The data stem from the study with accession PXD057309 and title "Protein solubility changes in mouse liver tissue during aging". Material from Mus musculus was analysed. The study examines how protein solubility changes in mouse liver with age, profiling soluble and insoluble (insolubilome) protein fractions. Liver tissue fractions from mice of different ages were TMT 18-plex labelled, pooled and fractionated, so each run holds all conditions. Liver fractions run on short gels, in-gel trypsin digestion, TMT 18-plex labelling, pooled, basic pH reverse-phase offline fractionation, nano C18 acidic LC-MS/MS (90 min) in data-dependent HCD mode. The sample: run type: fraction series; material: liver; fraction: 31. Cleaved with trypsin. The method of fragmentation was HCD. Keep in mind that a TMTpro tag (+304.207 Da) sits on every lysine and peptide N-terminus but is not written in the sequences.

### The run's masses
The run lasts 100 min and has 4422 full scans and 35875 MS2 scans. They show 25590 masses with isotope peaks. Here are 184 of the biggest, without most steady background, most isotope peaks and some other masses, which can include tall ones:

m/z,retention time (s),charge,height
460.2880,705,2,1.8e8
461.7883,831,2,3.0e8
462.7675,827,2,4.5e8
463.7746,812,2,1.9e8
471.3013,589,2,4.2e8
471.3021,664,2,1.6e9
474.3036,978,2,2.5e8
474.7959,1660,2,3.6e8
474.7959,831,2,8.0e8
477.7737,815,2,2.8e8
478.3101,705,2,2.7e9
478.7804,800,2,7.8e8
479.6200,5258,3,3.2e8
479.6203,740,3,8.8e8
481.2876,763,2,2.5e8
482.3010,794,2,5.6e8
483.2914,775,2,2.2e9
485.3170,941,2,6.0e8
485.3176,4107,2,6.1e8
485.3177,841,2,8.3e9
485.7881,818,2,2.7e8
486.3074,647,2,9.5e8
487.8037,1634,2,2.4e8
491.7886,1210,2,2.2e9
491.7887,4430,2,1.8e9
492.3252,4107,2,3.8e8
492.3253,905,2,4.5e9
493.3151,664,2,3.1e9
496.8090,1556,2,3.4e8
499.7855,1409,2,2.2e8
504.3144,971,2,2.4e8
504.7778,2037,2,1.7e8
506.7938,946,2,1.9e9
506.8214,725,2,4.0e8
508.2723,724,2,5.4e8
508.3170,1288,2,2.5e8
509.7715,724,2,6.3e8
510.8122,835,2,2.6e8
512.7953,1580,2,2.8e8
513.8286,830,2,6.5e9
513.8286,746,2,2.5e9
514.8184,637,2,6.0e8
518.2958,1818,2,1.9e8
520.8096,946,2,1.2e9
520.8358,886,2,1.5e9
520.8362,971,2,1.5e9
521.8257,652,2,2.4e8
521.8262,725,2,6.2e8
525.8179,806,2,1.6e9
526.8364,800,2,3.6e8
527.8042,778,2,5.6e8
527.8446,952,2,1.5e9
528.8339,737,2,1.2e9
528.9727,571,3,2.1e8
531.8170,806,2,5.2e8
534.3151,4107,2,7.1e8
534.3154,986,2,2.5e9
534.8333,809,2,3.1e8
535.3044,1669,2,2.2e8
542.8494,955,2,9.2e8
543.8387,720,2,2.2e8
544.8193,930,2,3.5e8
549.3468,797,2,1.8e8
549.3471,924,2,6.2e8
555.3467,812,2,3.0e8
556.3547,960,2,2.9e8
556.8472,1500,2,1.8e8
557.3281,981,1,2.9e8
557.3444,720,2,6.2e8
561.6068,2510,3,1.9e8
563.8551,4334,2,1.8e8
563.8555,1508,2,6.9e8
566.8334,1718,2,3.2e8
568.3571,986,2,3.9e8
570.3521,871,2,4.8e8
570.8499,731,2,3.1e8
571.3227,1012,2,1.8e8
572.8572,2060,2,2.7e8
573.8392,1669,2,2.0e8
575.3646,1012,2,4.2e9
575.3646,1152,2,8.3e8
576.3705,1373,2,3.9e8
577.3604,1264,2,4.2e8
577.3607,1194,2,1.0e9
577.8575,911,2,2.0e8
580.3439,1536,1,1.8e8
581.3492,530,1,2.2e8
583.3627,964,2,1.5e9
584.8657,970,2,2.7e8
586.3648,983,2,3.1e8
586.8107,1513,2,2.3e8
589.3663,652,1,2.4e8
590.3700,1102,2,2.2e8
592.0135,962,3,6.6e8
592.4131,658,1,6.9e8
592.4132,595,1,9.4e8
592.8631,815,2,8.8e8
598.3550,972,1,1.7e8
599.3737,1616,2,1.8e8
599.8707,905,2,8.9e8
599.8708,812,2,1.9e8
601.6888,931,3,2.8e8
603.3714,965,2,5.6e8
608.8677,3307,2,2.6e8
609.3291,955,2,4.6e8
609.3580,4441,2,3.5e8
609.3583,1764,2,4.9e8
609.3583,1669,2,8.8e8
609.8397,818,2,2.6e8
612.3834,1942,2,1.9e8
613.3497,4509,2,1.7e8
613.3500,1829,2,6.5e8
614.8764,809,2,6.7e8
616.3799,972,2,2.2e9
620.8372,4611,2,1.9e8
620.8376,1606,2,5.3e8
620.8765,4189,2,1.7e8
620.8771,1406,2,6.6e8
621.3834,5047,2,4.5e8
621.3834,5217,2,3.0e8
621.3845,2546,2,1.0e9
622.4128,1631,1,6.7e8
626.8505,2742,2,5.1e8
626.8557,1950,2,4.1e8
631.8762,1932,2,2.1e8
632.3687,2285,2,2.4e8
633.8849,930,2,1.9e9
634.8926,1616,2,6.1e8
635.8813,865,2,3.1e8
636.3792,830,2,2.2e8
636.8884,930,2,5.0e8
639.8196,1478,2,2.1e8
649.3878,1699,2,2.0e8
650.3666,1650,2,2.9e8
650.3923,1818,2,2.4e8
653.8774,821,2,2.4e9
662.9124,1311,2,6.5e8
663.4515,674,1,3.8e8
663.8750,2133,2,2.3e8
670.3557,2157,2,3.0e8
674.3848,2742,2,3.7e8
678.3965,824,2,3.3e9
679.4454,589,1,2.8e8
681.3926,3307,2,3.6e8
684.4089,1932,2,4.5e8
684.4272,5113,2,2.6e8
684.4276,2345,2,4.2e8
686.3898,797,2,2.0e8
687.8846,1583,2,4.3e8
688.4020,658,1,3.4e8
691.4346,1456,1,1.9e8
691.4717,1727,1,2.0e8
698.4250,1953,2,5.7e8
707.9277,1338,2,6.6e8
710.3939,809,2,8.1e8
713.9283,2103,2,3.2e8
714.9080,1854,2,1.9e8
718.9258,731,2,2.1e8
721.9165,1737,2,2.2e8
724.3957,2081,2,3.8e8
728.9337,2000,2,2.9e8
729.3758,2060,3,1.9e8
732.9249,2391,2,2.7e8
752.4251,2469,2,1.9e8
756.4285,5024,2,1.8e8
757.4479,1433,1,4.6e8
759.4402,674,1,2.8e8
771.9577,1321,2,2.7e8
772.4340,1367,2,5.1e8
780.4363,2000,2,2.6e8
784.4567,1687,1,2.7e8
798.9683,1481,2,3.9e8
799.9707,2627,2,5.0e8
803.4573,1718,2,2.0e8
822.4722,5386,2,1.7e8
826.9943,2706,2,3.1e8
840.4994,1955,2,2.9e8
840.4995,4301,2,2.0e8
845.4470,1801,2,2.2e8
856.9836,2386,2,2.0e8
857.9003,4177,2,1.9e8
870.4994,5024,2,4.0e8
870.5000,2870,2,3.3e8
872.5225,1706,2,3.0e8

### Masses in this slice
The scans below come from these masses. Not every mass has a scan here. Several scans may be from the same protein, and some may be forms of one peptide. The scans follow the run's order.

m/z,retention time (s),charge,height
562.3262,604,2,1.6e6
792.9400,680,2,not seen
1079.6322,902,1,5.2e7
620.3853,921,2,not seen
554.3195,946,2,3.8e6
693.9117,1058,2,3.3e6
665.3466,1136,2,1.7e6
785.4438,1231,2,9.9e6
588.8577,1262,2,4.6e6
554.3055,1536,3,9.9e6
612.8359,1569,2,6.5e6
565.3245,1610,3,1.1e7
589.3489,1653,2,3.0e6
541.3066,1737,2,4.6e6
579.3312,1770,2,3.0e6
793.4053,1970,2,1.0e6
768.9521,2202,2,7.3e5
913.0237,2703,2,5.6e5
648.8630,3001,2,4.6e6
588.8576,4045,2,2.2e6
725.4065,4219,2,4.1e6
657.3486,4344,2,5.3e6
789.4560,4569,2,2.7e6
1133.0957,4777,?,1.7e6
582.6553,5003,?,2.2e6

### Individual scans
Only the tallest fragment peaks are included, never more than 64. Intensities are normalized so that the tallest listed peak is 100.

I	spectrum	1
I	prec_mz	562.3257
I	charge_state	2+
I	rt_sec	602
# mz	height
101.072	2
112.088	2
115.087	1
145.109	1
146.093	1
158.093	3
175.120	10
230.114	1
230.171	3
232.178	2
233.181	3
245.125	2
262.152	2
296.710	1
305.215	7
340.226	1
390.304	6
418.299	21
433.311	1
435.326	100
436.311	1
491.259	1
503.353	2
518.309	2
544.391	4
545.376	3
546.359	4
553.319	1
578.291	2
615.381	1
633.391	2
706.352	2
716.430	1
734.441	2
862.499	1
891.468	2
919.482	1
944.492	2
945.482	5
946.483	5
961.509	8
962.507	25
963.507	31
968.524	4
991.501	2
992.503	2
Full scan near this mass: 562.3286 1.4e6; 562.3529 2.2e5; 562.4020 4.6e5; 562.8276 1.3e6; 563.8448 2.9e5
Peak identities:
101.07 → immonium Q
112.09 → immonium R-NH3
158.09 → y1-NH3
175.12 → y1
245.13 → y2-NH3
262.15 → y2
305.22 → cleaved tag
390.30 → a1
418.30 → b1
491.26 → y4
546.36 → b2
553.32 → p-H2O 2+
578.29 → y5
615.38 → b3-H2O
633.39 → b3
706.35 → y6
716.43 → b4-H2O
734.44 → b4
862.50 → b5
Suggested sequence: LQSTQSR
Conf.: 0.99
Other contenders: nothing close
From: Plakophilin-2 (Pkp2, Q9CQ73)

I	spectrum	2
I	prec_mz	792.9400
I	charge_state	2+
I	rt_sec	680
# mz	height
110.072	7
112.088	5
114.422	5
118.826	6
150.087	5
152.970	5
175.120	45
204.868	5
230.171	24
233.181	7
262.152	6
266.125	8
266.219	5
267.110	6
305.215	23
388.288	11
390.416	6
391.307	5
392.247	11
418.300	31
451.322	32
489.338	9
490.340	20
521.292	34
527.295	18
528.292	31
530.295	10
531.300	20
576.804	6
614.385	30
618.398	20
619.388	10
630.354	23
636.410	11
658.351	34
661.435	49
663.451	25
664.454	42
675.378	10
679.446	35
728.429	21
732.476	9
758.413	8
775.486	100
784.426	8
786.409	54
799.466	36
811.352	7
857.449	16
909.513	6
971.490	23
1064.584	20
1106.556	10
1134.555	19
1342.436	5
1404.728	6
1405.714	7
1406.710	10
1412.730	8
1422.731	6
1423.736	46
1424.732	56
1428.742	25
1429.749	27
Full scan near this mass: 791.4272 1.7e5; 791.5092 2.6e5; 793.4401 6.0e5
Peak identities:
110.07 → immonium H
305.22 → cleaved tag
392.25 → b1
451.32 → y1
521.29 → b2
614.39 → y2
630.35 → a3
658.35 → b3
728.43 → y3
758.41 → a4
784.43 → p-NH3 2+
786.41 → b4
799.47 → y4
857.45 → b5
971.49 → b6
1064.58 → y6
1106.56 → a7
1134.56 → b7
Suggested sequence: SEHQANYK
Conf.: 0.99
Other contenders: nothing close
From: Apolipoprotein B-100 (Apob, E9Q414)

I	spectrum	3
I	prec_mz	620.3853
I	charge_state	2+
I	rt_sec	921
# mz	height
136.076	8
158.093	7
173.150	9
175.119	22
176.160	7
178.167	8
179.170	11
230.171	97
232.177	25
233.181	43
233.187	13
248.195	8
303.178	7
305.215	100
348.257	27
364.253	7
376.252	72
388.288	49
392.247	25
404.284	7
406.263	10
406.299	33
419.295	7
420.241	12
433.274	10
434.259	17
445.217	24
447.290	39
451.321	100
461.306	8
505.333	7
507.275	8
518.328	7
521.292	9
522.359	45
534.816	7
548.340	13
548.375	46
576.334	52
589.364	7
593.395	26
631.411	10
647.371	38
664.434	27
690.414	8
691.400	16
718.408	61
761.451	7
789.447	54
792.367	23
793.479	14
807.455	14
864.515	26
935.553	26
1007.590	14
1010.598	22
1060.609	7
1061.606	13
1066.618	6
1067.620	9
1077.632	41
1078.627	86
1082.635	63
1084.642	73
Peak identities:
305.22 → cleaved tag
348.26 → a1
376.25 → b1
419.30 → a2
447.29 → b2
451.32 → y1
505.33 → y2-NH3
522.36 → y2
548.34 → a3
576.33 → b3
593.40 → y3
647.37 → b4
664.43 → y4
690.41 → a5
718.41 → b5
761.45 → a6
789.45 → b6
793.48 → y5
864.52 → y6
Suggested sequence: AAEAAAK
Conf.: 0.99
Other contenders: nothing close
From: Cyclin-dependent kinase 13 (Cdk13, Q69ZA1)

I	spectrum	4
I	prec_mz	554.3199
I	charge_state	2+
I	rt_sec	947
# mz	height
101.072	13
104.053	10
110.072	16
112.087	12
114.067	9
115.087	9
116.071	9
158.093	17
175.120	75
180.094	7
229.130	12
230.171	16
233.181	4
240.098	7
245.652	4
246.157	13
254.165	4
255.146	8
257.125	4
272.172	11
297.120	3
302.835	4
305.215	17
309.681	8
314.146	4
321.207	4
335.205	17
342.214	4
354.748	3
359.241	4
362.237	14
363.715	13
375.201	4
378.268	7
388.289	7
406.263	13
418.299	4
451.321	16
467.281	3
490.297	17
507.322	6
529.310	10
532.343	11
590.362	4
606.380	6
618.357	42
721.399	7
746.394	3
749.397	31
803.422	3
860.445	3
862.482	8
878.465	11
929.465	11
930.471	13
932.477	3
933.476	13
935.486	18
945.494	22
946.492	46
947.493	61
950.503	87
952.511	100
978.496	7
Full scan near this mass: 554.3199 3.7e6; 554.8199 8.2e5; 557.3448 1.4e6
Peak identities:
101.07 → immonium Q
104.05 → immonium M
112.09 → immonium R-NH3
158.09 → y1-NH3
175.12 → y1
229.13 → y2-NH3
246.16 → y2
305.22 → cleaved tag
342.21 → y3-NH3
359.24 → y3
362.24 → b1
490.30 → b2
590.36 → a3
618.36 → b3
721.40 → a4
746.39 → y6
749.40 → b4
862.48 → b5
Suggested sequence: GQQMLAR
Conf.: 0.98
Other contenders: nothing close
From: Dystonin (Dst, A0A1D5RLZ3)

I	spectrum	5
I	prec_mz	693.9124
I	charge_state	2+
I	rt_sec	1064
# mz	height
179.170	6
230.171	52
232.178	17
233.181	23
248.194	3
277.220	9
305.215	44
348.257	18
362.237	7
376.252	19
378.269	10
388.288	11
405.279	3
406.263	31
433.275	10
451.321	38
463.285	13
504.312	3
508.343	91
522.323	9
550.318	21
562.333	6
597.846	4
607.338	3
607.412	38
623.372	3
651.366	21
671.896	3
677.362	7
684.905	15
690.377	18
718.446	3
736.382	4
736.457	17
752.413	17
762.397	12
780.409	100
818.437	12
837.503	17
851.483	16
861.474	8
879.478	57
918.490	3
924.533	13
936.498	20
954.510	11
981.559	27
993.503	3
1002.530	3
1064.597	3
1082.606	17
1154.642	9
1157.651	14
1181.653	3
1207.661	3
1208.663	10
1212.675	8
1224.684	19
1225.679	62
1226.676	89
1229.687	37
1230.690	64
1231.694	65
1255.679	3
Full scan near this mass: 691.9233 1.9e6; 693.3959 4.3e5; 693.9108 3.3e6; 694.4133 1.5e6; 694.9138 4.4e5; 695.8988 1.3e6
Peak identities:
305.22 → cleaved tag
378.27 → a1
406.26 → b1
451.32 → y1
463.29 → b2
508.34 → y2
522.32 → a3
550.32 → b3
623.37 → y3
684.91 → p-H2O 2+
837.50 → y5
851.48 → a6
861.47 → b6-H2O
879.48 → b6
918.49 → b7-H2O
924.53 → y6
936.50 → b7
981.56 → y7
Suggested sequence: TGSITDGK
Conf.: 0.60
Other contenders: TGSTIDGK [0.40]
These differ by one swap of neighbours.
From: Alpha-1,3-mannosyl-glycoprotein 4-beta-N-acetylglucosaminyltransferase-like protein MGAT4E (Mgat4e, A6H684), if the peptide is right

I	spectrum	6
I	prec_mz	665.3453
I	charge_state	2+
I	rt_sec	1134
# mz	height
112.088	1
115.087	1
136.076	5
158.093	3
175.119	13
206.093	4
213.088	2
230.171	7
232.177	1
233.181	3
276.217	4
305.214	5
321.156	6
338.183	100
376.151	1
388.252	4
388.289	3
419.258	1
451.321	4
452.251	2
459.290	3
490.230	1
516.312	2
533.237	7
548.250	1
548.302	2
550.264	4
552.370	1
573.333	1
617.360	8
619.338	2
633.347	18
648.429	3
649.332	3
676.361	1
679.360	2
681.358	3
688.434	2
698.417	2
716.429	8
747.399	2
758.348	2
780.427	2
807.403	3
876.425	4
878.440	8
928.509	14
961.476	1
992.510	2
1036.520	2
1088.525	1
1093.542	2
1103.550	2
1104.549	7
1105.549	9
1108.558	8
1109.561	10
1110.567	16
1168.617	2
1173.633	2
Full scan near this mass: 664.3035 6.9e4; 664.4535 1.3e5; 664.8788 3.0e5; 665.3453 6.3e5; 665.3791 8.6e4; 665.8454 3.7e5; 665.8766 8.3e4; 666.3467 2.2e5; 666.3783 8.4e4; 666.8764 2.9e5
Peak identities:
112.09 → immonium R-NH3
136.08 → immonium Y
158.09 → y1-NH3
175.12 → y1
213.09 → int. PD
305.21 → cleaved tag
321.16 → y2-NH3
338.18 → y2
376.15 → int. PDY
452.25 → b1
459.29 → b2-CH4SO
516.31 → b3-CH4SO
533.24 → y4-NH3
550.26 → y4
617.36 → b4-CH4SO
633.35 → p-CH4SO 2+
649.33 → y5
681.36 → b4
716.43 → b5-CH4SO
780.43 → b5
807.40 → y7
878.44 → y8
928.51 → b7-CH4SO
992.51 → b7
Suggested sequence: M(ox)AGTVPDYR
Conf.: 0.99
Other contenders: nothing close
From: Glycine N-acyltransferase-like protein (Gm4952, Q5FW57)

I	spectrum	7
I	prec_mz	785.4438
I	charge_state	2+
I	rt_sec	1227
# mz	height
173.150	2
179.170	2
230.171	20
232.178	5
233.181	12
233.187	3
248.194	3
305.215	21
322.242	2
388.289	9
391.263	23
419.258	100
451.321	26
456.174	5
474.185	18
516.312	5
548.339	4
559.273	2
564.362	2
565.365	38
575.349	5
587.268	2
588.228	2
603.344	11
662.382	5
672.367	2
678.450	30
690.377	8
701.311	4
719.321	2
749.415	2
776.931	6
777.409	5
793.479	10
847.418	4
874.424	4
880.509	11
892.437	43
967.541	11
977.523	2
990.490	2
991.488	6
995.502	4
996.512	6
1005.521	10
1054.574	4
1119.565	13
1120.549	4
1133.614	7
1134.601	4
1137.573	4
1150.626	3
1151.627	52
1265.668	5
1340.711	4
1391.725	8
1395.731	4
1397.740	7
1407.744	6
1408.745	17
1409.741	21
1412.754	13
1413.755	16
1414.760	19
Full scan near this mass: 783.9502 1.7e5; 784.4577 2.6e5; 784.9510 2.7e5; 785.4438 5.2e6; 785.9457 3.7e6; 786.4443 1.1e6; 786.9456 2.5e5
Peak identities:
305.22 → cleaved tag
391.26 → a1
419.26 → b1
451.32 → y1
474.19 → int. PSSSD
516.31 → b2
548.34 → y2-NH3
565.37 → y2
575.35 → a3
587.27 → int. PSSSDI
603.34 → b3
662.38 → a4
672.37 → b4-H2O
678.45 → y3
690.38 → b4
749.42 → a5
776.93 → p-NH3 2+
777.41 → b5
793.48 → y4
874.42 → b6-H2O
880.51 → y5
892.44 → b6
967.54 → y6
977.52 → a7
1005.52 → b7
1054.57 → y7
1119.57 → b8
1133.61 → y8-H2O
1134.60 → y8-NH3
1151.63 → y8
Suggested sequence: NPSSSDINK
Conf.: 0.99
Other contenders: nothing close
From: Apolipoprotein B-100 (Apob, E9Q414)

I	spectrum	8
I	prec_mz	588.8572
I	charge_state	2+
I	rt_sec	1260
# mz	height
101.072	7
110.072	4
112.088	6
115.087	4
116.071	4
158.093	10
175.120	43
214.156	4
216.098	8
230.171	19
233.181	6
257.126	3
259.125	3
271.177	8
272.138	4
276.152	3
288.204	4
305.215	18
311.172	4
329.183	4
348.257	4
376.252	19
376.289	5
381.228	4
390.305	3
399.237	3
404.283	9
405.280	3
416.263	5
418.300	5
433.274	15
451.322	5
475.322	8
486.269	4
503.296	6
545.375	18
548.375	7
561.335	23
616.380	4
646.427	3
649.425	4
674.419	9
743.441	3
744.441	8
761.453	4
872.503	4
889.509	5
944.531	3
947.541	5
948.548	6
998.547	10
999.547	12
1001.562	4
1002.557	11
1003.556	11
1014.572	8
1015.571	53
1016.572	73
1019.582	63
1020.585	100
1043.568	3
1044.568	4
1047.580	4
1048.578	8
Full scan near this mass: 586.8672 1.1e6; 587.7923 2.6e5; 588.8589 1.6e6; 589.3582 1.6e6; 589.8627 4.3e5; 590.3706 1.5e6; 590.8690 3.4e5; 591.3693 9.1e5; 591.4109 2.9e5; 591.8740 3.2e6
Peak identities:
101.07 → immonium Q
112.09 → immonium R-NH3
158.09 → y1-NH3
175.12 → y1
271.18 → y2-NH3
288.20 → y2
305.22 → cleaved tag
311.17 → int. QIS-H2O
329.18 → int. QIS
399.24 → y3-NH3
405.28 → a1
416.26 → y3
433.27 → b1
486.27 → y4-NH3
503.30 → y4
561.34 → b2
616.38 → y5
646.43 → a3
674.42 → b3
743.44 → b4-H2O
744.44 → y6
761.45 → b4
889.51 → b5
Suggested sequence: QQISQLR
Conf.: 0.99
Other contenders: nothing close
From: Antiviral innate immune response effector IFIT1 (Ifit1, Q64282)

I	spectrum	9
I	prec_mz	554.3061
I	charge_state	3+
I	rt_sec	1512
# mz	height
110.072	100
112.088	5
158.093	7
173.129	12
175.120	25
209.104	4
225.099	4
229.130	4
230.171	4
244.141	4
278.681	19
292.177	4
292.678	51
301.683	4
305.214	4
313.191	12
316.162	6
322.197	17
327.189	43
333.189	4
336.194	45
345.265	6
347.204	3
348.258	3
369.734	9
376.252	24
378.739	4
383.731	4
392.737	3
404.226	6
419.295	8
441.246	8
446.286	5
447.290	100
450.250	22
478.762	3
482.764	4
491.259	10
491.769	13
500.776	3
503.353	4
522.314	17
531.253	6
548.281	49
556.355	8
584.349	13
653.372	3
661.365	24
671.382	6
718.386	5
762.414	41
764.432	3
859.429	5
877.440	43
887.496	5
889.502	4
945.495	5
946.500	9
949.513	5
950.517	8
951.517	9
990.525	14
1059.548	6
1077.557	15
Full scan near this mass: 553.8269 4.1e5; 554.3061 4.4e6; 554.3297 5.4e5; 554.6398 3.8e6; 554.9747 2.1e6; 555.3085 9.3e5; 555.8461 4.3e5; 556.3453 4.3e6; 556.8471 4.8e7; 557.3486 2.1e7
Peak identities:
110.07 → immonium H
112.09 → immonium R-NH3
158.09 → y1-NH3
175.12 → y1
209.10 → int. AH
225.10 → int. HS
229.13 → y2-NH3
292.68 → b3 2+
305.21 → cleaved tag
316.16 → y3-NH3
327.19 → b4-H2O 2+
333.19 → y3
336.19 → b4 2+
348.26 → a1
376.25 → b1
383.73 → b5-H2O 2+
392.74 → b5 2+
404.23 → y4
419.30 → a2
441.25 → b6-H2O 2+
447.29 → b2
450.25 → b6 2+
491.26 → y5
491.77 → b7-H2O 2+
500.78 → b7 2+
531.25 → y6-NH3
548.28 → y6
556.36 → a3
584.35 → b3
653.37 → b4-H2O
661.37 → y7
671.38 → b4
762.41 → y8
859.43 → y9-H2O
877.44 → y9
990.53 → y10
1059.55 → y11-H2O
1077.56 → y11
Suggested sequence: AAHSIDTLGSASAR
Conf.: 0.99
Other contenders: nothing close
From: Acyl-CoA dehydrogenase family member 11 (Acad11, Q80XL6)

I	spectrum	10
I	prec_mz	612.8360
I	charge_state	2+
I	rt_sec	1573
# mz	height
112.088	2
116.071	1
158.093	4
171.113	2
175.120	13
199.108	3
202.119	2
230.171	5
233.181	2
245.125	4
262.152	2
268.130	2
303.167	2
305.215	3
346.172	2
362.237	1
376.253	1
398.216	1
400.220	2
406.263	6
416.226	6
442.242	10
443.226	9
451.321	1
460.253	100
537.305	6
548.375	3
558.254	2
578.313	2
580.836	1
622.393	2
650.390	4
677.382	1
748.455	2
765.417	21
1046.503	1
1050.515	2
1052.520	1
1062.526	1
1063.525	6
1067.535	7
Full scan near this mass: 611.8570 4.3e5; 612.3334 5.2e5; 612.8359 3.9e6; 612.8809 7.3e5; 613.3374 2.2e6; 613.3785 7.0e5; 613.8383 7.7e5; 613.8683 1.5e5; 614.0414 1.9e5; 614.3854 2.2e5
Peak identities:
112.09 → immonium R-NH3
158.09 → y1-NH3
171.11 → int. PT-CO
175.12 → y1
199.11 → int. PT
245.13 → y2-NH3
262.15 → y2
305.22 → cleaved tag
346.17 → y3-NH3
406.26 → b1
442.24 → y4-H2O
443.23 → y4-NH3
460.25 → y4
537.31 → b2
558.25 → y5-NH3
622.39 → a3
650.39 → b3
765.42 → b4
Suggested sequence: TMIDPTSR
Conf.: 0.99
Other contenders: nothing close
From: Beta-parvin (Parvb, Q9ES46)

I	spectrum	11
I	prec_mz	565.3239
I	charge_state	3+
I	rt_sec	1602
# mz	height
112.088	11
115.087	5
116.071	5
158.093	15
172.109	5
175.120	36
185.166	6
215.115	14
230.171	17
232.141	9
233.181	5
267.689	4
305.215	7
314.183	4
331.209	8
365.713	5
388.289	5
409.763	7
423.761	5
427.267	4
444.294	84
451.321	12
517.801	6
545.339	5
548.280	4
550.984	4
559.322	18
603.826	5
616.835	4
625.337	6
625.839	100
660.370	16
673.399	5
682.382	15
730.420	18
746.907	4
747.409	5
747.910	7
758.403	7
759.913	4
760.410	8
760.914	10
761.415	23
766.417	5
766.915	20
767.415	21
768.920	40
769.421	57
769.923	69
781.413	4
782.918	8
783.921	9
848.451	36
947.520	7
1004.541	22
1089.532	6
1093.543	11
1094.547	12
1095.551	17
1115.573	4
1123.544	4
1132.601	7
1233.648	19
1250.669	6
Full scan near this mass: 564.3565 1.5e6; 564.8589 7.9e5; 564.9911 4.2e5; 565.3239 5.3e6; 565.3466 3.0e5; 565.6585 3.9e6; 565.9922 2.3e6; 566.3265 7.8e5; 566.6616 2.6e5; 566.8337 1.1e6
Peak identities:
112.09 → immonium R-NH3
158.09 → y1-NH3
175.12 → y1
215.12 → y2-NH3
232.14 → y2
305.22 → cleaved tag
314.18 → y3-NH3
331.21 → y3
365.71 → b4-NH3 2+
423.76 → b5 2+
427.27 → y4-NH3
444.29 → y4
517.80 → b7 2+
545.34 → b2-NH3
559.32 → y5
616.84 → b9-H2O 2+
625.84 → b9 2+
660.37 → y6
673.40 → b3-NH3
682.38 → b10 2+
730.42 → b4-NH3
761.42 → y7
848.45 → y8
947.52 → y9
1004.54 → y10
1115.57 → y11-NH3
1132.60 → y11
1233.65 → y12
1250.67 → b9
Suggested sequence: RTQGVSTTDLVGR
Conf.: 0.99
Other contenders: nothing close
From: Ethanolamine-phosphate cytidylyltransferase (Pcyt2, Q922E4)

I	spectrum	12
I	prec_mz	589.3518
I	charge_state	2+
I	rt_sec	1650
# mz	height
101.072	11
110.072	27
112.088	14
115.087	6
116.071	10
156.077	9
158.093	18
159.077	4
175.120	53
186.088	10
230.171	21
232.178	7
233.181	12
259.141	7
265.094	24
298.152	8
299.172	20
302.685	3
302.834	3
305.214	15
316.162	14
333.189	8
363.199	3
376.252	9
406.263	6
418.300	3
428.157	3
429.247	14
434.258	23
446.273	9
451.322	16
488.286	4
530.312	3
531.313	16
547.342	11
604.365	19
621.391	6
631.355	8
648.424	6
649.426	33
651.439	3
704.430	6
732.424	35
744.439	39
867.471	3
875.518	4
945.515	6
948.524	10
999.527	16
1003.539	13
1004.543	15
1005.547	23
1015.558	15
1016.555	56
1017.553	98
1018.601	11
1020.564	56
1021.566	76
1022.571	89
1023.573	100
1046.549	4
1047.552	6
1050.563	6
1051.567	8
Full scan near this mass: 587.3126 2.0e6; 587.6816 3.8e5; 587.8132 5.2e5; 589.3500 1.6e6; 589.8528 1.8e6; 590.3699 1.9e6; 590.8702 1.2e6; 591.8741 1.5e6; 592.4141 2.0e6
Peak identities:
101.07 → immonium Q
112.09 → immonium R-NH3
158.09 → y1-NH3
175.12 → y1
259.14 → y2-NH3
299.17 → int. LGQ
305.21 → cleaved tag
316.16 → y3-NH3
333.19 → y3
406.26 → a1
429.25 → y4-NH3
434.26 → b1
446.27 → y4
547.34 → b2
604.37 → b3
631.36 → y6
704.43 → a4
732.42 → b4
744.44 → y7
Suggested sequence: ELGQIGTR
Conf.: 0.99
Other contenders: nothing close
From: Lipid droplet-regulating VLDL assembly factor AUP1 (Aup1, P70295)

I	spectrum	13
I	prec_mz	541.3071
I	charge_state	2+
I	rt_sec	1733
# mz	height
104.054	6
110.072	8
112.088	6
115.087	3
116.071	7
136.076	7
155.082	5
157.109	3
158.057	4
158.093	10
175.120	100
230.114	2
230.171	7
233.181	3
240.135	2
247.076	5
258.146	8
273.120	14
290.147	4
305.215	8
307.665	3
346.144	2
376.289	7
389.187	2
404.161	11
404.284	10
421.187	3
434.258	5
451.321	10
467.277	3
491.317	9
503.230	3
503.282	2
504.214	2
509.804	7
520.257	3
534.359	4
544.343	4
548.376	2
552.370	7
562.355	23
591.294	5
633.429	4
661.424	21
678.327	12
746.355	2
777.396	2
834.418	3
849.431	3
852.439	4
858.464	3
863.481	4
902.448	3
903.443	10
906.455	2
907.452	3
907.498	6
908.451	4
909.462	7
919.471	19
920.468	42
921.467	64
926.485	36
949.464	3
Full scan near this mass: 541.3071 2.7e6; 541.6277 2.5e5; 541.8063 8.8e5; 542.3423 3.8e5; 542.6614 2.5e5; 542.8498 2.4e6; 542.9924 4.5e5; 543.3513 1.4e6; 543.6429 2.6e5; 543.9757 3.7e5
Peak identities:
104.05 → immonium M
112.09 → immonium R-NH3
157.11 → y1-H2O
158.09 → y1-NH3
175.12 → y1
240.14 → int. SAV-H2O
247.08 → int. MD
258.15 → int. SAV
273.12 → y2-NH3
290.15 → y2
305.22 → cleaved tag
346.14 → int. VMD
376.29 → a1
389.19 → int. SAVM
404.16 → y3-NH3
404.28 → b1
421.19 → y3
491.32 → b2
503.23 → y4-NH3
520.26 → y4
534.36 → a3
544.34 → b3-H2O
562.36 → b3
591.29 → y5
633.43 → a4
661.42 → b4
678.33 → y6
907.50 → b6
Suggested sequence: VSAVMDR
Conf.: 0.99
Other contenders: nothing close
From: Charged multivesicular body protein 1a (Chmp1a, Q921W0)

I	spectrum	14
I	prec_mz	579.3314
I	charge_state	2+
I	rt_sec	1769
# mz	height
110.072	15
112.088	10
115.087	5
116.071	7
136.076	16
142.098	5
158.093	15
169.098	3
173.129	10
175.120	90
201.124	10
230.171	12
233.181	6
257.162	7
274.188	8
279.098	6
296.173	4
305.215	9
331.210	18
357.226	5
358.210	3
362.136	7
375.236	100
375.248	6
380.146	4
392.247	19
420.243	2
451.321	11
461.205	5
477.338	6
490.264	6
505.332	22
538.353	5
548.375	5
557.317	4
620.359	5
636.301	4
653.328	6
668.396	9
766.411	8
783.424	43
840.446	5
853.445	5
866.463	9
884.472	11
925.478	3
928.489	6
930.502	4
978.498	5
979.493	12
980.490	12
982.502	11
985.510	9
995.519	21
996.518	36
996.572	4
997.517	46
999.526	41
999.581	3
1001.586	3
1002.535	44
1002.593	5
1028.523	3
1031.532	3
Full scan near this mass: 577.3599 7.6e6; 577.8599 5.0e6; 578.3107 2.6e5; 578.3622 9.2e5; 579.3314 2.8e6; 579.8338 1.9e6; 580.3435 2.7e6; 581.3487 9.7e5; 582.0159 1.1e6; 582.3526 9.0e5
Peak identities:
112.09 → immonium R-NH3
136.08 → immonium Y
158.09 → y1-NH3
173.13 → int. TV-CO
175.12 → y1
201.12 → int. TV
257.16 → y2-NH3
274.19 → y2
279.10 → int. YD
305.22 → cleaved tag
357.23 → y3-H2O
358.21 → y3-NH3
362.14 → int. YDT-H2O
375.24 → y3
380.15 → int. YDT
392.25 → b1
477.34 → a2
490.26 → y4
505.33 → b2
636.30 → y5-NH3
653.33 → y5
668.40 → b3
766.41 → y6
783.42 → b4
866.46 → b5-H2O
884.47 → b5
Suggested sequence: SIYDTVR
Conf.: 0.99
Other contenders: nothing close
From: Dystonin (Dst, A0A1D5RLZ3)

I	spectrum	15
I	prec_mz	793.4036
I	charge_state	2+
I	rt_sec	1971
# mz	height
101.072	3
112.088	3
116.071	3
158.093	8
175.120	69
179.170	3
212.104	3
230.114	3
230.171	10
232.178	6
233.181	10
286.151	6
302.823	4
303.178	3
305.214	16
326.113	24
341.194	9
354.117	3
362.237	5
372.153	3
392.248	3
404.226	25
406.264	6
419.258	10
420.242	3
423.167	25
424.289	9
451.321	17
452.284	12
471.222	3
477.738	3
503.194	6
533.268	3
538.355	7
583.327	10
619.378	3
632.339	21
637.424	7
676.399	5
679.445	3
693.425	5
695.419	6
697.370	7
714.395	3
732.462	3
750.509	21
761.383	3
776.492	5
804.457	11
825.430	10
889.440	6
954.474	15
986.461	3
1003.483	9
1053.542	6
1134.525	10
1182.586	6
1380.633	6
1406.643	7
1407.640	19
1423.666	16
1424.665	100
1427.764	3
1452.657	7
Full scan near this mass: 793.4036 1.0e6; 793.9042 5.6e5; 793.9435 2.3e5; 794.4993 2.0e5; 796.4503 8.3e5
Peak identities:
101.07 → immonium Q
112.09 → immonium R-NH3
158.09 → y1-NH3
175.12 → y1
286.15 → y2-NH3
303.18 → y2
305.21 → cleaved tag
372.15 → int. NQE
404.23 → y3
424.29 → a1
452.28 → b1
471.22 → int. NQEV
503.19 → int. MNQE
533.27 → y4
583.33 → b2
632.34 → y5
697.37 → b3
761.38 → y6
825.43 → b4
889.44 → y7
954.47 → b5
986.46 → y8-NH3
1003.48 → y8
1053.54 → b6
1134.53 → y9
1182.59 → b7
Suggested sequence: FMNQEVETQR
Conf.: 0.99
Other contenders: nothing close
From: Laminin subunit alpha-5 (Lama5, Q61001)

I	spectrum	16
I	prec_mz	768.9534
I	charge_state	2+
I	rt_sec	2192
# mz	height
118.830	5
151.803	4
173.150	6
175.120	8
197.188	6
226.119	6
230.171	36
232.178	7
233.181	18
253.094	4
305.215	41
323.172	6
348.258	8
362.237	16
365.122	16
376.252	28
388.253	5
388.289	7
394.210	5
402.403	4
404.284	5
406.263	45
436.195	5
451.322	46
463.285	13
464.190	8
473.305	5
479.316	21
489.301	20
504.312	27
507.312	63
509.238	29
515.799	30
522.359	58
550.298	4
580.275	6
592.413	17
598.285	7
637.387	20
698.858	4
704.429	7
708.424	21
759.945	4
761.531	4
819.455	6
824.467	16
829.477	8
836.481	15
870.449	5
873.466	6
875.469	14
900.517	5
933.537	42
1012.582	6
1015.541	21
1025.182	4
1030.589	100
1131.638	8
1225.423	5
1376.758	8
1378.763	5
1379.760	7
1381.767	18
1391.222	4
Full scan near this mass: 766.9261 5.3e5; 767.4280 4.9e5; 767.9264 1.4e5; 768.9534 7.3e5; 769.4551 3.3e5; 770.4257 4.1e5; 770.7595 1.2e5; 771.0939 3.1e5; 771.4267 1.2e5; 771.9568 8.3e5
Peak identities:
226.12 → int. PQ
305.22 → cleaved tag
323.17 → int. PPQ
394.21 → int. PPQA
406.26 → b1
451.32 → y1
479.32 → a2
489.30 → b2-H2O
507.31 → b2
509.24 → int. PPQAD
515.80 → y7 2+
522.36 → y2
580.28 → int. PPQADA
637.39 → y3
708.42 → y4
759.95 → p-H2O 2+
819.46 → y5-NH3
829.48 → b5
836.48 → y5
900.52 → b6
933.54 → y6
1012.58 → y7-H2O
1015.54 → b7
1030.59 → y7
1131.64 → y8
Suggested sequence: TTPPQADAK
Conf.: 0.99
Other contenders: nothing close
From: Acyl-CoA dehydrogenase family member 11 (Acad11, Q80XL6)

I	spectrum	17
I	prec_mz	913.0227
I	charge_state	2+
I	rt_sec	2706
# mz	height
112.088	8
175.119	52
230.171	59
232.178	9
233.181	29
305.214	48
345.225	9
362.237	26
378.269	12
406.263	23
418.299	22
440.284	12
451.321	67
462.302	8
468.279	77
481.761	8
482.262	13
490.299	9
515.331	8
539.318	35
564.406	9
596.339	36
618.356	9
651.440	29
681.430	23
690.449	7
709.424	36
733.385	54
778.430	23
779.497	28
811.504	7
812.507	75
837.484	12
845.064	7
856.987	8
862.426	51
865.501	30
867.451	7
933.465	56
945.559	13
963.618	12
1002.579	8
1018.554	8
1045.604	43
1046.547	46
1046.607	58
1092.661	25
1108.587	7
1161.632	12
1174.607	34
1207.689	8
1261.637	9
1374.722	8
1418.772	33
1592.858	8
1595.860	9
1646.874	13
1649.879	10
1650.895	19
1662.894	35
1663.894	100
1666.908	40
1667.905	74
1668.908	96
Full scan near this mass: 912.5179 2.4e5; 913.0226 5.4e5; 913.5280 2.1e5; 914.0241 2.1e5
Peak identities:
305.21 → cleaved tag
362.24 → b1
451.32 → y1
462.30 → a2
490.30 → b2
564.41 → y2
618.36 → b3
651.44 → y3
733.39 → b4
779.50 → y4
862.43 → b5
933.47 → b6
963.62 → y6
1018.55 → a7
1046.55 → b7
1092.66 → y7
1174.61 → b8
1207.69 → y8
1261.64 → b9
1374.72 → b10
Suggested sequence: GQQDEALQSLK
Conf.: 0.99
Other contenders: nothing close
From: Antiviral innate immune response effector IFIT1 (Ifit1, Q64282)

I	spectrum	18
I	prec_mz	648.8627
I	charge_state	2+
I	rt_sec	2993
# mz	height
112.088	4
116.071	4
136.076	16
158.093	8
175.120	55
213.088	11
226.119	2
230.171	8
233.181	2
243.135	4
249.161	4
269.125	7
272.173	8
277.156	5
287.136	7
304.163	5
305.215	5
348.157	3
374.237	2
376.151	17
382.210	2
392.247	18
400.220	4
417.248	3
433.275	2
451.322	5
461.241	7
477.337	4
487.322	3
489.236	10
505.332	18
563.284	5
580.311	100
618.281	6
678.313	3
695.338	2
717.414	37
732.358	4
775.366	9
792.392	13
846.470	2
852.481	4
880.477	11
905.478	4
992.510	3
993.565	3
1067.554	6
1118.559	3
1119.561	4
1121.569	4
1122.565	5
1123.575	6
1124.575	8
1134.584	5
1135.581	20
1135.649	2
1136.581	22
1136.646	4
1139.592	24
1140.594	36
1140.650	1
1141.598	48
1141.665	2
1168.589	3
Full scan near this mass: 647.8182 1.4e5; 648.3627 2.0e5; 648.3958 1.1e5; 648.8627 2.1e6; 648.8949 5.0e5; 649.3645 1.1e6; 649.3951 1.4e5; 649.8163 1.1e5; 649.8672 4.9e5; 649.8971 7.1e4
Peak identities:
112.09 → immonium R-NH3
136.08 → immonium Y
158.09 → y1-NH3
175.12 → y1
213.09 → int. PD
243.14 → int. LE
249.16 → int. YL-CO
277.16 → int. YL
287.14 → y2-NH3
304.16 → y2
305.22 → cleaved tag
376.15 → int. PDY
392.25 → b1
400.22 → y3-NH3
417.25 → y3
477.34 → a2
487.32 → b2-H2O
489.24 → int. LPDY
505.33 → b2
563.28 → y4-NH3
580.31 → y4
618.28 → int. PDYLE
678.31 → y5-NH3
695.34 → y5
717.41 → b4
775.37 → y6-NH3
792.39 → y6
852.48 → a5
880.48 → b5
905.48 → y7
993.57 → b6
Suggested sequence: SLPDYLER
Conf.: 0.99
Other contenders: nothing close
From: Apolipoprotein B-100 (Apob, E9Q414)

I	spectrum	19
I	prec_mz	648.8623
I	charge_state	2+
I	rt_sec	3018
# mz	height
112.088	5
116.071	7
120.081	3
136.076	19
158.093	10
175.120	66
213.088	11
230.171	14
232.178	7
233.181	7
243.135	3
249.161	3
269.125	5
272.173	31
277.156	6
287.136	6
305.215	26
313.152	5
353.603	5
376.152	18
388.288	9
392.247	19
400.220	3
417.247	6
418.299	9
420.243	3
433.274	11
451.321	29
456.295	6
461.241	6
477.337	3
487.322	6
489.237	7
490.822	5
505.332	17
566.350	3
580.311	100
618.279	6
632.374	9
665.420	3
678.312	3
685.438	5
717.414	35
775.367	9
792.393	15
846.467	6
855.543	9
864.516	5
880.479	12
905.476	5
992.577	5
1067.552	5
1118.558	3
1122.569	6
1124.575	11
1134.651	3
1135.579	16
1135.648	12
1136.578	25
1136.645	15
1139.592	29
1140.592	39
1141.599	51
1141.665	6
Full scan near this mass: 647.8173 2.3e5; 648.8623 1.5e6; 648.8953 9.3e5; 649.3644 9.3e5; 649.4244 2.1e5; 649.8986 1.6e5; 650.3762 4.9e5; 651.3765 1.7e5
Same precursor as scan 18 and at about the same time. Recurring here: that scan's b2, b4, b5, y1, y3, y4, y6 and y7.
Peak identities:
112.09 → immonium R-NH3
136.08 → immonium Y
158.09 → y1-NH3
175.12 → y1
287.14 → y2-NH3
305.22 → cleaved tag
376.15 → int. PDY
392.25 → b1
400.22 → y3-NH3
417.25 → y3
477.34 → a2
487.32 → b2-H2O
489.24 → int. LPDY
505.33 → b2
580.31 → y4
618.28 → int. PDYLE
678.31 → y5-NH3
717.41 → b4
775.37 → y6-NH3
792.39 → y6
880.48 → b5
905.48 → y7
Suggested sequence: SLPDYLER
Conf.: 0.99
Other contenders: nothing close
From: Apolipoprotein B-100 (Apob, E9Q414)

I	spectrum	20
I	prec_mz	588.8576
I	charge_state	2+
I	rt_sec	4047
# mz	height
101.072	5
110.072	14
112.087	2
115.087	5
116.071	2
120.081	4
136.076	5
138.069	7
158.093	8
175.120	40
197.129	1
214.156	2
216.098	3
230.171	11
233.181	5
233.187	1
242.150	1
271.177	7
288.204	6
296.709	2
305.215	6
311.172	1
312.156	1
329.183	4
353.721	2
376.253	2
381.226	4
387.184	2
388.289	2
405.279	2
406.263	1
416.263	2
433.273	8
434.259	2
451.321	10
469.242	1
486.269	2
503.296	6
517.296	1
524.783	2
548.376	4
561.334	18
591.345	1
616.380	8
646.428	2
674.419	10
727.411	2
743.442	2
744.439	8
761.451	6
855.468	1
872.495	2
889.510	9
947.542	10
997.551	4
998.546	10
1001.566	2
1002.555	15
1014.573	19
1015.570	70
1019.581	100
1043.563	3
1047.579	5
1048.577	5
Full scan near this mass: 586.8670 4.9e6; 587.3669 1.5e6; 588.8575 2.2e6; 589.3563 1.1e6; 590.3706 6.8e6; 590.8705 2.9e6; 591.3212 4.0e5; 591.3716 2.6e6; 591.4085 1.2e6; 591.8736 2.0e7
Same precursor as scan 8, but 46 min later. Shared peaks include scan 8's b4, b5, y1, y2, y3, y4, y5 and y6.
Peak identities:
101.07 → immonium Q
112.09 → immonium R-NH3
158.09 → y1-NH3
175.12 → y1
271.18 → y2-NH3
288.20 → y2
305.22 → cleaved tag
311.17 → int. QIS-H2O
329.18 → int. QIS
405.28 → a1
416.26 → y3
433.27 → b1
486.27 → y4-NH3
503.30 → y4
561.33 → b2
616.38 → y5
646.43 → a3
674.42 → b3
727.41 → y6-NH3
743.44 → b4-H2O
744.44 → y6
761.45 → b4
889.51 → b5
Suggested sequence: QQISQLR
Conf.: 0.99
Other contenders: nothing close
From: Antiviral innate immune response effector IFIT1 (Ifit1, Q64282)

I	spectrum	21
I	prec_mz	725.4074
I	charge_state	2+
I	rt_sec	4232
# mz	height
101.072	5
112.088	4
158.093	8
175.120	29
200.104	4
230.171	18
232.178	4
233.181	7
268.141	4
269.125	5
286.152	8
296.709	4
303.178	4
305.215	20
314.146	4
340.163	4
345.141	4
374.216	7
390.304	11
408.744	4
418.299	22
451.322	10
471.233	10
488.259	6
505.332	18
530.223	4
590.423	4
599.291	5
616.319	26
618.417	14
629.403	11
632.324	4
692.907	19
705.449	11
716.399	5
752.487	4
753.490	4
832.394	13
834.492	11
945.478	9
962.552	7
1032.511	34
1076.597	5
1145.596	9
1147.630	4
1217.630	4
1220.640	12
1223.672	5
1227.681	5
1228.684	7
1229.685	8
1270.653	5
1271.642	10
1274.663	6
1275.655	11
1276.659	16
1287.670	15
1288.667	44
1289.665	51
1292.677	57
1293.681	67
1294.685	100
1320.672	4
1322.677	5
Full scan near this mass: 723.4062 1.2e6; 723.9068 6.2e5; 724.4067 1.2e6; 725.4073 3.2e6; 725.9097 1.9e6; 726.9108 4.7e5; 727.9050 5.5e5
Peak identities:
101.07 → immonium Q
112.09 → immonium R-NH3
158.09 → y1-NH3
175.12 → y1
286.15 → y2-NH3
303.18 → y2
305.22 → cleaved tag
314.15 → int. QNA
345.14 → int. SEQ
374.22 → y3
390.30 → a1
418.30 → b1
471.23 → y4-NH3
488.26 → y4
505.33 → b2
590.42 → a3
599.29 → y5-NH3
616.32 → y5
618.42 → b3
705.45 → b4
716.40 → p-H2O 2+
832.39 → y7
834.49 → b5
945.48 → y8
962.55 → b6
1032.51 → y9
1076.60 → b7
1147.63 → b8
Suggested sequence: LSISEQNAQR
Conf.: 0.99
Other contenders: nothing close
From: Apolipoprotein B-100 (Apob, E9Q414)

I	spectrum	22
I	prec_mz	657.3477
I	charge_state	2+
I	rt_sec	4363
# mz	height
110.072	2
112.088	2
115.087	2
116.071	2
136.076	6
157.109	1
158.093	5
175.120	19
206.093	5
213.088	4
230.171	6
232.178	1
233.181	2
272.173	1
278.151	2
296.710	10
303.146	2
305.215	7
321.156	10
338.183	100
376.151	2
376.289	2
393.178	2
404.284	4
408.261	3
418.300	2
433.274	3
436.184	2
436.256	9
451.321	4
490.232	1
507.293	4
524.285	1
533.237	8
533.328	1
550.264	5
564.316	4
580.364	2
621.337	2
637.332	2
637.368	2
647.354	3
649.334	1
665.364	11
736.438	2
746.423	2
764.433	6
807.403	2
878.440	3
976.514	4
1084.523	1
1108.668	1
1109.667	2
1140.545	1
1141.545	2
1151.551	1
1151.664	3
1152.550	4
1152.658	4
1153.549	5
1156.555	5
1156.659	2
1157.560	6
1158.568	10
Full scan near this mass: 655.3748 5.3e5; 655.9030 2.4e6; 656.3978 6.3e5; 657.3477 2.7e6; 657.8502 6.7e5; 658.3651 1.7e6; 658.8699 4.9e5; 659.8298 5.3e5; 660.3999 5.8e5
Compared with scan 6, this peptide measures about 16.00 Da lighter. The peaks in common include that scan's y1, y2, y4, y5, y7 and y8. Shifted by that mass: that scan's b1 to 436.26, b4 to 665.36, b5 to 764.43, b7 to 976.51.
Peak identities:
112.09 → immonium R-NH3
136.08 → immonium Y
157.11 → y1-H2O
158.09 → y1-NH3
175.12 → y1
213.09 → int. PD
305.22 → cleaved tag
321.16 → y2-NH3
338.18 → y2
376.15 → int. PDY
408.26 → a1
436.18 → y3-NH3
436.26 → b1
507.29 → b2
533.24 → y4-NH3
550.26 → y4
564.32 → b3
637.37 → a4
647.35 → b4-H2O
649.33 → y5
665.36 → b4
736.44 → a5
746.42 → b5-H2O
764.43 → b5
807.40 → y7
878.44 → y8
976.51 → b7
Suggested sequence: MAGTVPDYR
Conf.: 0.99
Other contenders: nothing close
From: Glycine N-acyltransferase-like protein (Gm4952, Q5FW57)

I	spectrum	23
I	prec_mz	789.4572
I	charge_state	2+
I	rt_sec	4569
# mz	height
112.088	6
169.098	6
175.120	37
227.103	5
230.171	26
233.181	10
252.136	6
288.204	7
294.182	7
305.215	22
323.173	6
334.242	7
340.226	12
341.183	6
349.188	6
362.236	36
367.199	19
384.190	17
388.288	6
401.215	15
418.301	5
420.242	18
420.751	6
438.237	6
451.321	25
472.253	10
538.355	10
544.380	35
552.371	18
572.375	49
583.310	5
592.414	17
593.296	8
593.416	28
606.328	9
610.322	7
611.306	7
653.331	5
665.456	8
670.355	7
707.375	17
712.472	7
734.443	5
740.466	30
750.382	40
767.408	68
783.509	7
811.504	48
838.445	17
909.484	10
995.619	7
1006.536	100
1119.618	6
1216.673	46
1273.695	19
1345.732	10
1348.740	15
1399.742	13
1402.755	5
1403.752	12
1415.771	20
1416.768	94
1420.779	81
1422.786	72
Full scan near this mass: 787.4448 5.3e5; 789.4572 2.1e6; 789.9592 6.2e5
Peak identities:
112.09 → immonium R-NH3
169.10 → int. PA
175.12 → y1
227.10 → int. PE
305.22 → cleaved tag
334.24 → a1
362.24 → b1
367.20 → int. APPT
384.19 → y3-NH3
401.22 → y3
472.25 → y4
544.38 → a3
572.38 → b3
593.30 → int. PPTAPE
653.33 → y6-NH3
670.36 → y6
712.47 → a5
740.47 → b5
750.38 → y7-NH3
767.41 → y7
783.51 → a6
811.50 → b6
838.45 → y8
909.48 → y9
1006.54 → y10
1119.62 → y11
1216.67 → y12
Suggested sequence: GPLPAAPPTAPER
Conf.: 0.99
Other contenders: nothing close
From: Reticulon-4 (Rtn4, Q99P72)

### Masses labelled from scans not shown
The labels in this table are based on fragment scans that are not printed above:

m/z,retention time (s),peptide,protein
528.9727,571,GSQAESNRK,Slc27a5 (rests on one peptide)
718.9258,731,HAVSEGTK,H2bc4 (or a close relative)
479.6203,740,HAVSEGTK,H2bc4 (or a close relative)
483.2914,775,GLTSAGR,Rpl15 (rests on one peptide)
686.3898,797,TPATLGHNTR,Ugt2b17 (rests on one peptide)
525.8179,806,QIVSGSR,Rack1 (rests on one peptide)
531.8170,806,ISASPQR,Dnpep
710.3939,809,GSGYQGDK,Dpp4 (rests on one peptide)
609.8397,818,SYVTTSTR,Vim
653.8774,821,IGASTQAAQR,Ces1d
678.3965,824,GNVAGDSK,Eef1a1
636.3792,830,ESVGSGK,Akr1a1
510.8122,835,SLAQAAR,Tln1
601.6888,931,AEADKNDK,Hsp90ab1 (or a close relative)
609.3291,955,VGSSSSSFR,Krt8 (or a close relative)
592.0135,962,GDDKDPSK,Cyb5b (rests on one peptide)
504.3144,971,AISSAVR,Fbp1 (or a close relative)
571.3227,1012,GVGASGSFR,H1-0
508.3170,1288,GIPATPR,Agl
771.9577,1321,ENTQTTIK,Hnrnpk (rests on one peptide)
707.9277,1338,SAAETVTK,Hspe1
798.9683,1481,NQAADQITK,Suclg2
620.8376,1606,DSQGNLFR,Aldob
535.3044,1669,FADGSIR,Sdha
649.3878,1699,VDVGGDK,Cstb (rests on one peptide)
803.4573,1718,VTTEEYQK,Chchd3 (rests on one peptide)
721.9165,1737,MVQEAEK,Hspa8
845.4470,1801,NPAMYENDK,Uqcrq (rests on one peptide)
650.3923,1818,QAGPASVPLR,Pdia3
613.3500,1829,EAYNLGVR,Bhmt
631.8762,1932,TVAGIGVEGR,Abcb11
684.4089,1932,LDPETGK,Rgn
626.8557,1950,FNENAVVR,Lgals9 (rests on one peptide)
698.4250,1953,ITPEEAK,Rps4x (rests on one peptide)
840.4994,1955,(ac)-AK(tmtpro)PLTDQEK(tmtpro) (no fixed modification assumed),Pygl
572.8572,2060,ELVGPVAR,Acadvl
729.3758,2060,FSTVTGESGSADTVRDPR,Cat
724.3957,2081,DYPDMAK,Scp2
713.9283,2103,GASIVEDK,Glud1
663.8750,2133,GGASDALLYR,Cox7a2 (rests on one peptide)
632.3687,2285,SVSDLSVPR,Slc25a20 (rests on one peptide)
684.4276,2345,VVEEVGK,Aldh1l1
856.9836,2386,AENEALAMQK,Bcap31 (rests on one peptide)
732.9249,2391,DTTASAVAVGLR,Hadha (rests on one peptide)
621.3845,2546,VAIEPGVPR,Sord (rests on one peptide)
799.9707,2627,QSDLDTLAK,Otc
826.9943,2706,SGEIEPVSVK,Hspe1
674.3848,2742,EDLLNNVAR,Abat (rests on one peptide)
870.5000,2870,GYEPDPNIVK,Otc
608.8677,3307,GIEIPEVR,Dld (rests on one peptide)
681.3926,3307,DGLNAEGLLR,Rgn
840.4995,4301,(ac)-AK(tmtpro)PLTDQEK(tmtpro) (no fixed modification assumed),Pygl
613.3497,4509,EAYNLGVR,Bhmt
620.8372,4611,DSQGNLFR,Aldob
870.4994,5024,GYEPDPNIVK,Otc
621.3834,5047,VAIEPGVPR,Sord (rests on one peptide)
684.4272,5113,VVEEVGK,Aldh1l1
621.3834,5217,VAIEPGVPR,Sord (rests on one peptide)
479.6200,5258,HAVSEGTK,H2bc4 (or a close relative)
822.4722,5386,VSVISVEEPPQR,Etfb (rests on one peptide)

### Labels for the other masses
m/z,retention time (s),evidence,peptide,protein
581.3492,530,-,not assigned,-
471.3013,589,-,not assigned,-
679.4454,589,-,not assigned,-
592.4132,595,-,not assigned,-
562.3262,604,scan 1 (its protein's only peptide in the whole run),LQSTQSR,Pkp2 (rests on one peptide)
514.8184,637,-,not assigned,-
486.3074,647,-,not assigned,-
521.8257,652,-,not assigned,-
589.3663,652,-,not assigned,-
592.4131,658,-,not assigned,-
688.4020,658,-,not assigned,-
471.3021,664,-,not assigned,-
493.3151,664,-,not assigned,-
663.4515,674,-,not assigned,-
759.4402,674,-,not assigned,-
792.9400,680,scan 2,SEHQANYK,Apob
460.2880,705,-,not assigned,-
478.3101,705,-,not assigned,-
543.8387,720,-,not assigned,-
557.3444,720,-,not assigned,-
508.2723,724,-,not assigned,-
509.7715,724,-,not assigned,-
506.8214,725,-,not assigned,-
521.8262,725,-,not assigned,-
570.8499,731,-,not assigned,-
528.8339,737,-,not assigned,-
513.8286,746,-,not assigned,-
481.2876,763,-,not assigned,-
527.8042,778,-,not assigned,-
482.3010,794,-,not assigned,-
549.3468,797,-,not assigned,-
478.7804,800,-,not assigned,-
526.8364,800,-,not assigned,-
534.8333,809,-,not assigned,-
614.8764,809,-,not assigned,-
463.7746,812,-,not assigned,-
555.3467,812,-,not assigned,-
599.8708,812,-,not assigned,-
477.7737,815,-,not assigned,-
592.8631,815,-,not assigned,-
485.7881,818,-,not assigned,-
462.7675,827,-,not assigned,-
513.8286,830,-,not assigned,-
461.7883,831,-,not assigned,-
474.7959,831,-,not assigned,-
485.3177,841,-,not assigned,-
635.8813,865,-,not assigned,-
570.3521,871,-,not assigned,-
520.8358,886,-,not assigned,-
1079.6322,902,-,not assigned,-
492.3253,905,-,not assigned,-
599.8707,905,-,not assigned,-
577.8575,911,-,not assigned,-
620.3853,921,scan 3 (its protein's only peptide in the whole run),AAEAAAK,Cdk13 (rests on one peptide)
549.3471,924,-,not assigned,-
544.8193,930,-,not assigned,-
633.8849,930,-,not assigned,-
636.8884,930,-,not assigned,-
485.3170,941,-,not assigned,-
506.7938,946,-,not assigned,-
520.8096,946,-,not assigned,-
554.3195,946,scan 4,GQQMLAR,Dst
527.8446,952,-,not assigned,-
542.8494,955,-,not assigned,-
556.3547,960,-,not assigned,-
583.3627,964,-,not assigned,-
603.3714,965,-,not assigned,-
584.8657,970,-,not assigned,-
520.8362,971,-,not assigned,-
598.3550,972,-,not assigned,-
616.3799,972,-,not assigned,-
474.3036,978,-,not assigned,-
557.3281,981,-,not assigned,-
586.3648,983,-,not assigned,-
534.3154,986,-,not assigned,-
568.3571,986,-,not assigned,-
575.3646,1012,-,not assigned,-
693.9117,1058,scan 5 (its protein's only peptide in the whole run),TGSITDGK (uncertain),"Mgat4e, if the peptide is right (rests on one peptide)"
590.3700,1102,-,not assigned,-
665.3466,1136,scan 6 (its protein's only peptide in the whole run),M(ox)AGTVPDYR,Gm4952 (rests on one peptide)
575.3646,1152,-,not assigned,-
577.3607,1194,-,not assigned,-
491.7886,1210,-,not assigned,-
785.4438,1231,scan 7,NPSSSDINK,Apob
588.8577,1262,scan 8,QQISQLR,Ifit1
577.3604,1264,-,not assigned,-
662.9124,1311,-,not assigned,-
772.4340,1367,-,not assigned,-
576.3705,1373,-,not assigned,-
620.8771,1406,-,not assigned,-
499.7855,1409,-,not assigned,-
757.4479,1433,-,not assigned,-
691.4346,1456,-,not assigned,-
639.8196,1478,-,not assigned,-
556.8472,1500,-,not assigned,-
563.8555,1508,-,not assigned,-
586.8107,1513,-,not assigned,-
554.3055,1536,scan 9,AAHSIDTLGSASAR,Acad11
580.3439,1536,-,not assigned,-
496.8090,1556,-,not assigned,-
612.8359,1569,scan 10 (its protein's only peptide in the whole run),TMIDPTSR,Parvb (rests on one peptide)
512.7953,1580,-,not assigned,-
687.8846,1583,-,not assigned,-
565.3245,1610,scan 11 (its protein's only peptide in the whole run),RTQGVSTTDLVGR,Pcyt2 (rests on one peptide)
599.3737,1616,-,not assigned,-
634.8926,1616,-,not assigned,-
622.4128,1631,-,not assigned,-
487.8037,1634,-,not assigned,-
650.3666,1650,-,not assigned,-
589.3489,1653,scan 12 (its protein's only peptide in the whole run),ELGQIGTR,Aup1 (rests on one peptide)
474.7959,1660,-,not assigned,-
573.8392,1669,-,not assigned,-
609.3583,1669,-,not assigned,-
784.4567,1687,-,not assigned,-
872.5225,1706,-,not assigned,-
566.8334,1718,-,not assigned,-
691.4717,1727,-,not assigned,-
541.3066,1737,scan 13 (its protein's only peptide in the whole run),VSAVMDR,Chmp1a (rests on one peptide)
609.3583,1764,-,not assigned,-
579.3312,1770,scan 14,SIYDTVR,Dst
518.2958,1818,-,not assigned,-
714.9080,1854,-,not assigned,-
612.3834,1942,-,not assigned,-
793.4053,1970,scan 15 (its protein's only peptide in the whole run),FMNQEVETQR,Lama5 (rests on one peptide)
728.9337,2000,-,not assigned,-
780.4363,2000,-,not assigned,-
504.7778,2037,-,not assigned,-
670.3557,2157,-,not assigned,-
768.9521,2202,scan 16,TTPPQADAK,Acad11
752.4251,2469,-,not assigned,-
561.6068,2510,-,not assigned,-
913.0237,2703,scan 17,GQQDEALQSLK,Ifit1
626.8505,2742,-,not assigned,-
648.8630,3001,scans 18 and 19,SLPDYLER,Apob
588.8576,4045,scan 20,QQISQLR,Ifit1
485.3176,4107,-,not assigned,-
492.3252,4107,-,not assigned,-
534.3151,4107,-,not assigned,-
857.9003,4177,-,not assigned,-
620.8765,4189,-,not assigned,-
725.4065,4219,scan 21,LSISEQNAQR,Apob
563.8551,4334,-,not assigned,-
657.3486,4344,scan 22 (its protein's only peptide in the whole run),MAGTVPDYR,Gm4952 (rests on one peptide)
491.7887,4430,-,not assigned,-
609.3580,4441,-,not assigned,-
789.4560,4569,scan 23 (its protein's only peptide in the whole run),GPLPAAPPTAPER,Rtn4 (rests on one peptide)
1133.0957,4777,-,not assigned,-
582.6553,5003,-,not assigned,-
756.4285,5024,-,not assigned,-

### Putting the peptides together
- Scans 2, 7, 18, 19 and 21: 4 peptides of Apolipoprotein B-100 (Apob, E9Q414). These scans cover residues 335-344, 568-576, 1600-1607 and 2075-2082 of its 4505 residues.
- Scans 4 and 14: 2 peptides of Dystonin (Dst, A0A1D5RLZ3). These scans cover residues 39-45 and 1656-1662 of its 1674 residues.
- Scans 8, 17 and 20: 2 peptides of Antiviral innate immune response effector IFIT1 (Ifit1, Q64282). These scans cover residues 66-76 and 288-294 of its 463 residues.
- Scans 9 and 16: 2 peptides of Acyl-CoA dehydrogenase family member 11 (Acad11, Q80XL6). These scans cover residues 360-368 and 690-703 of its 779 residues.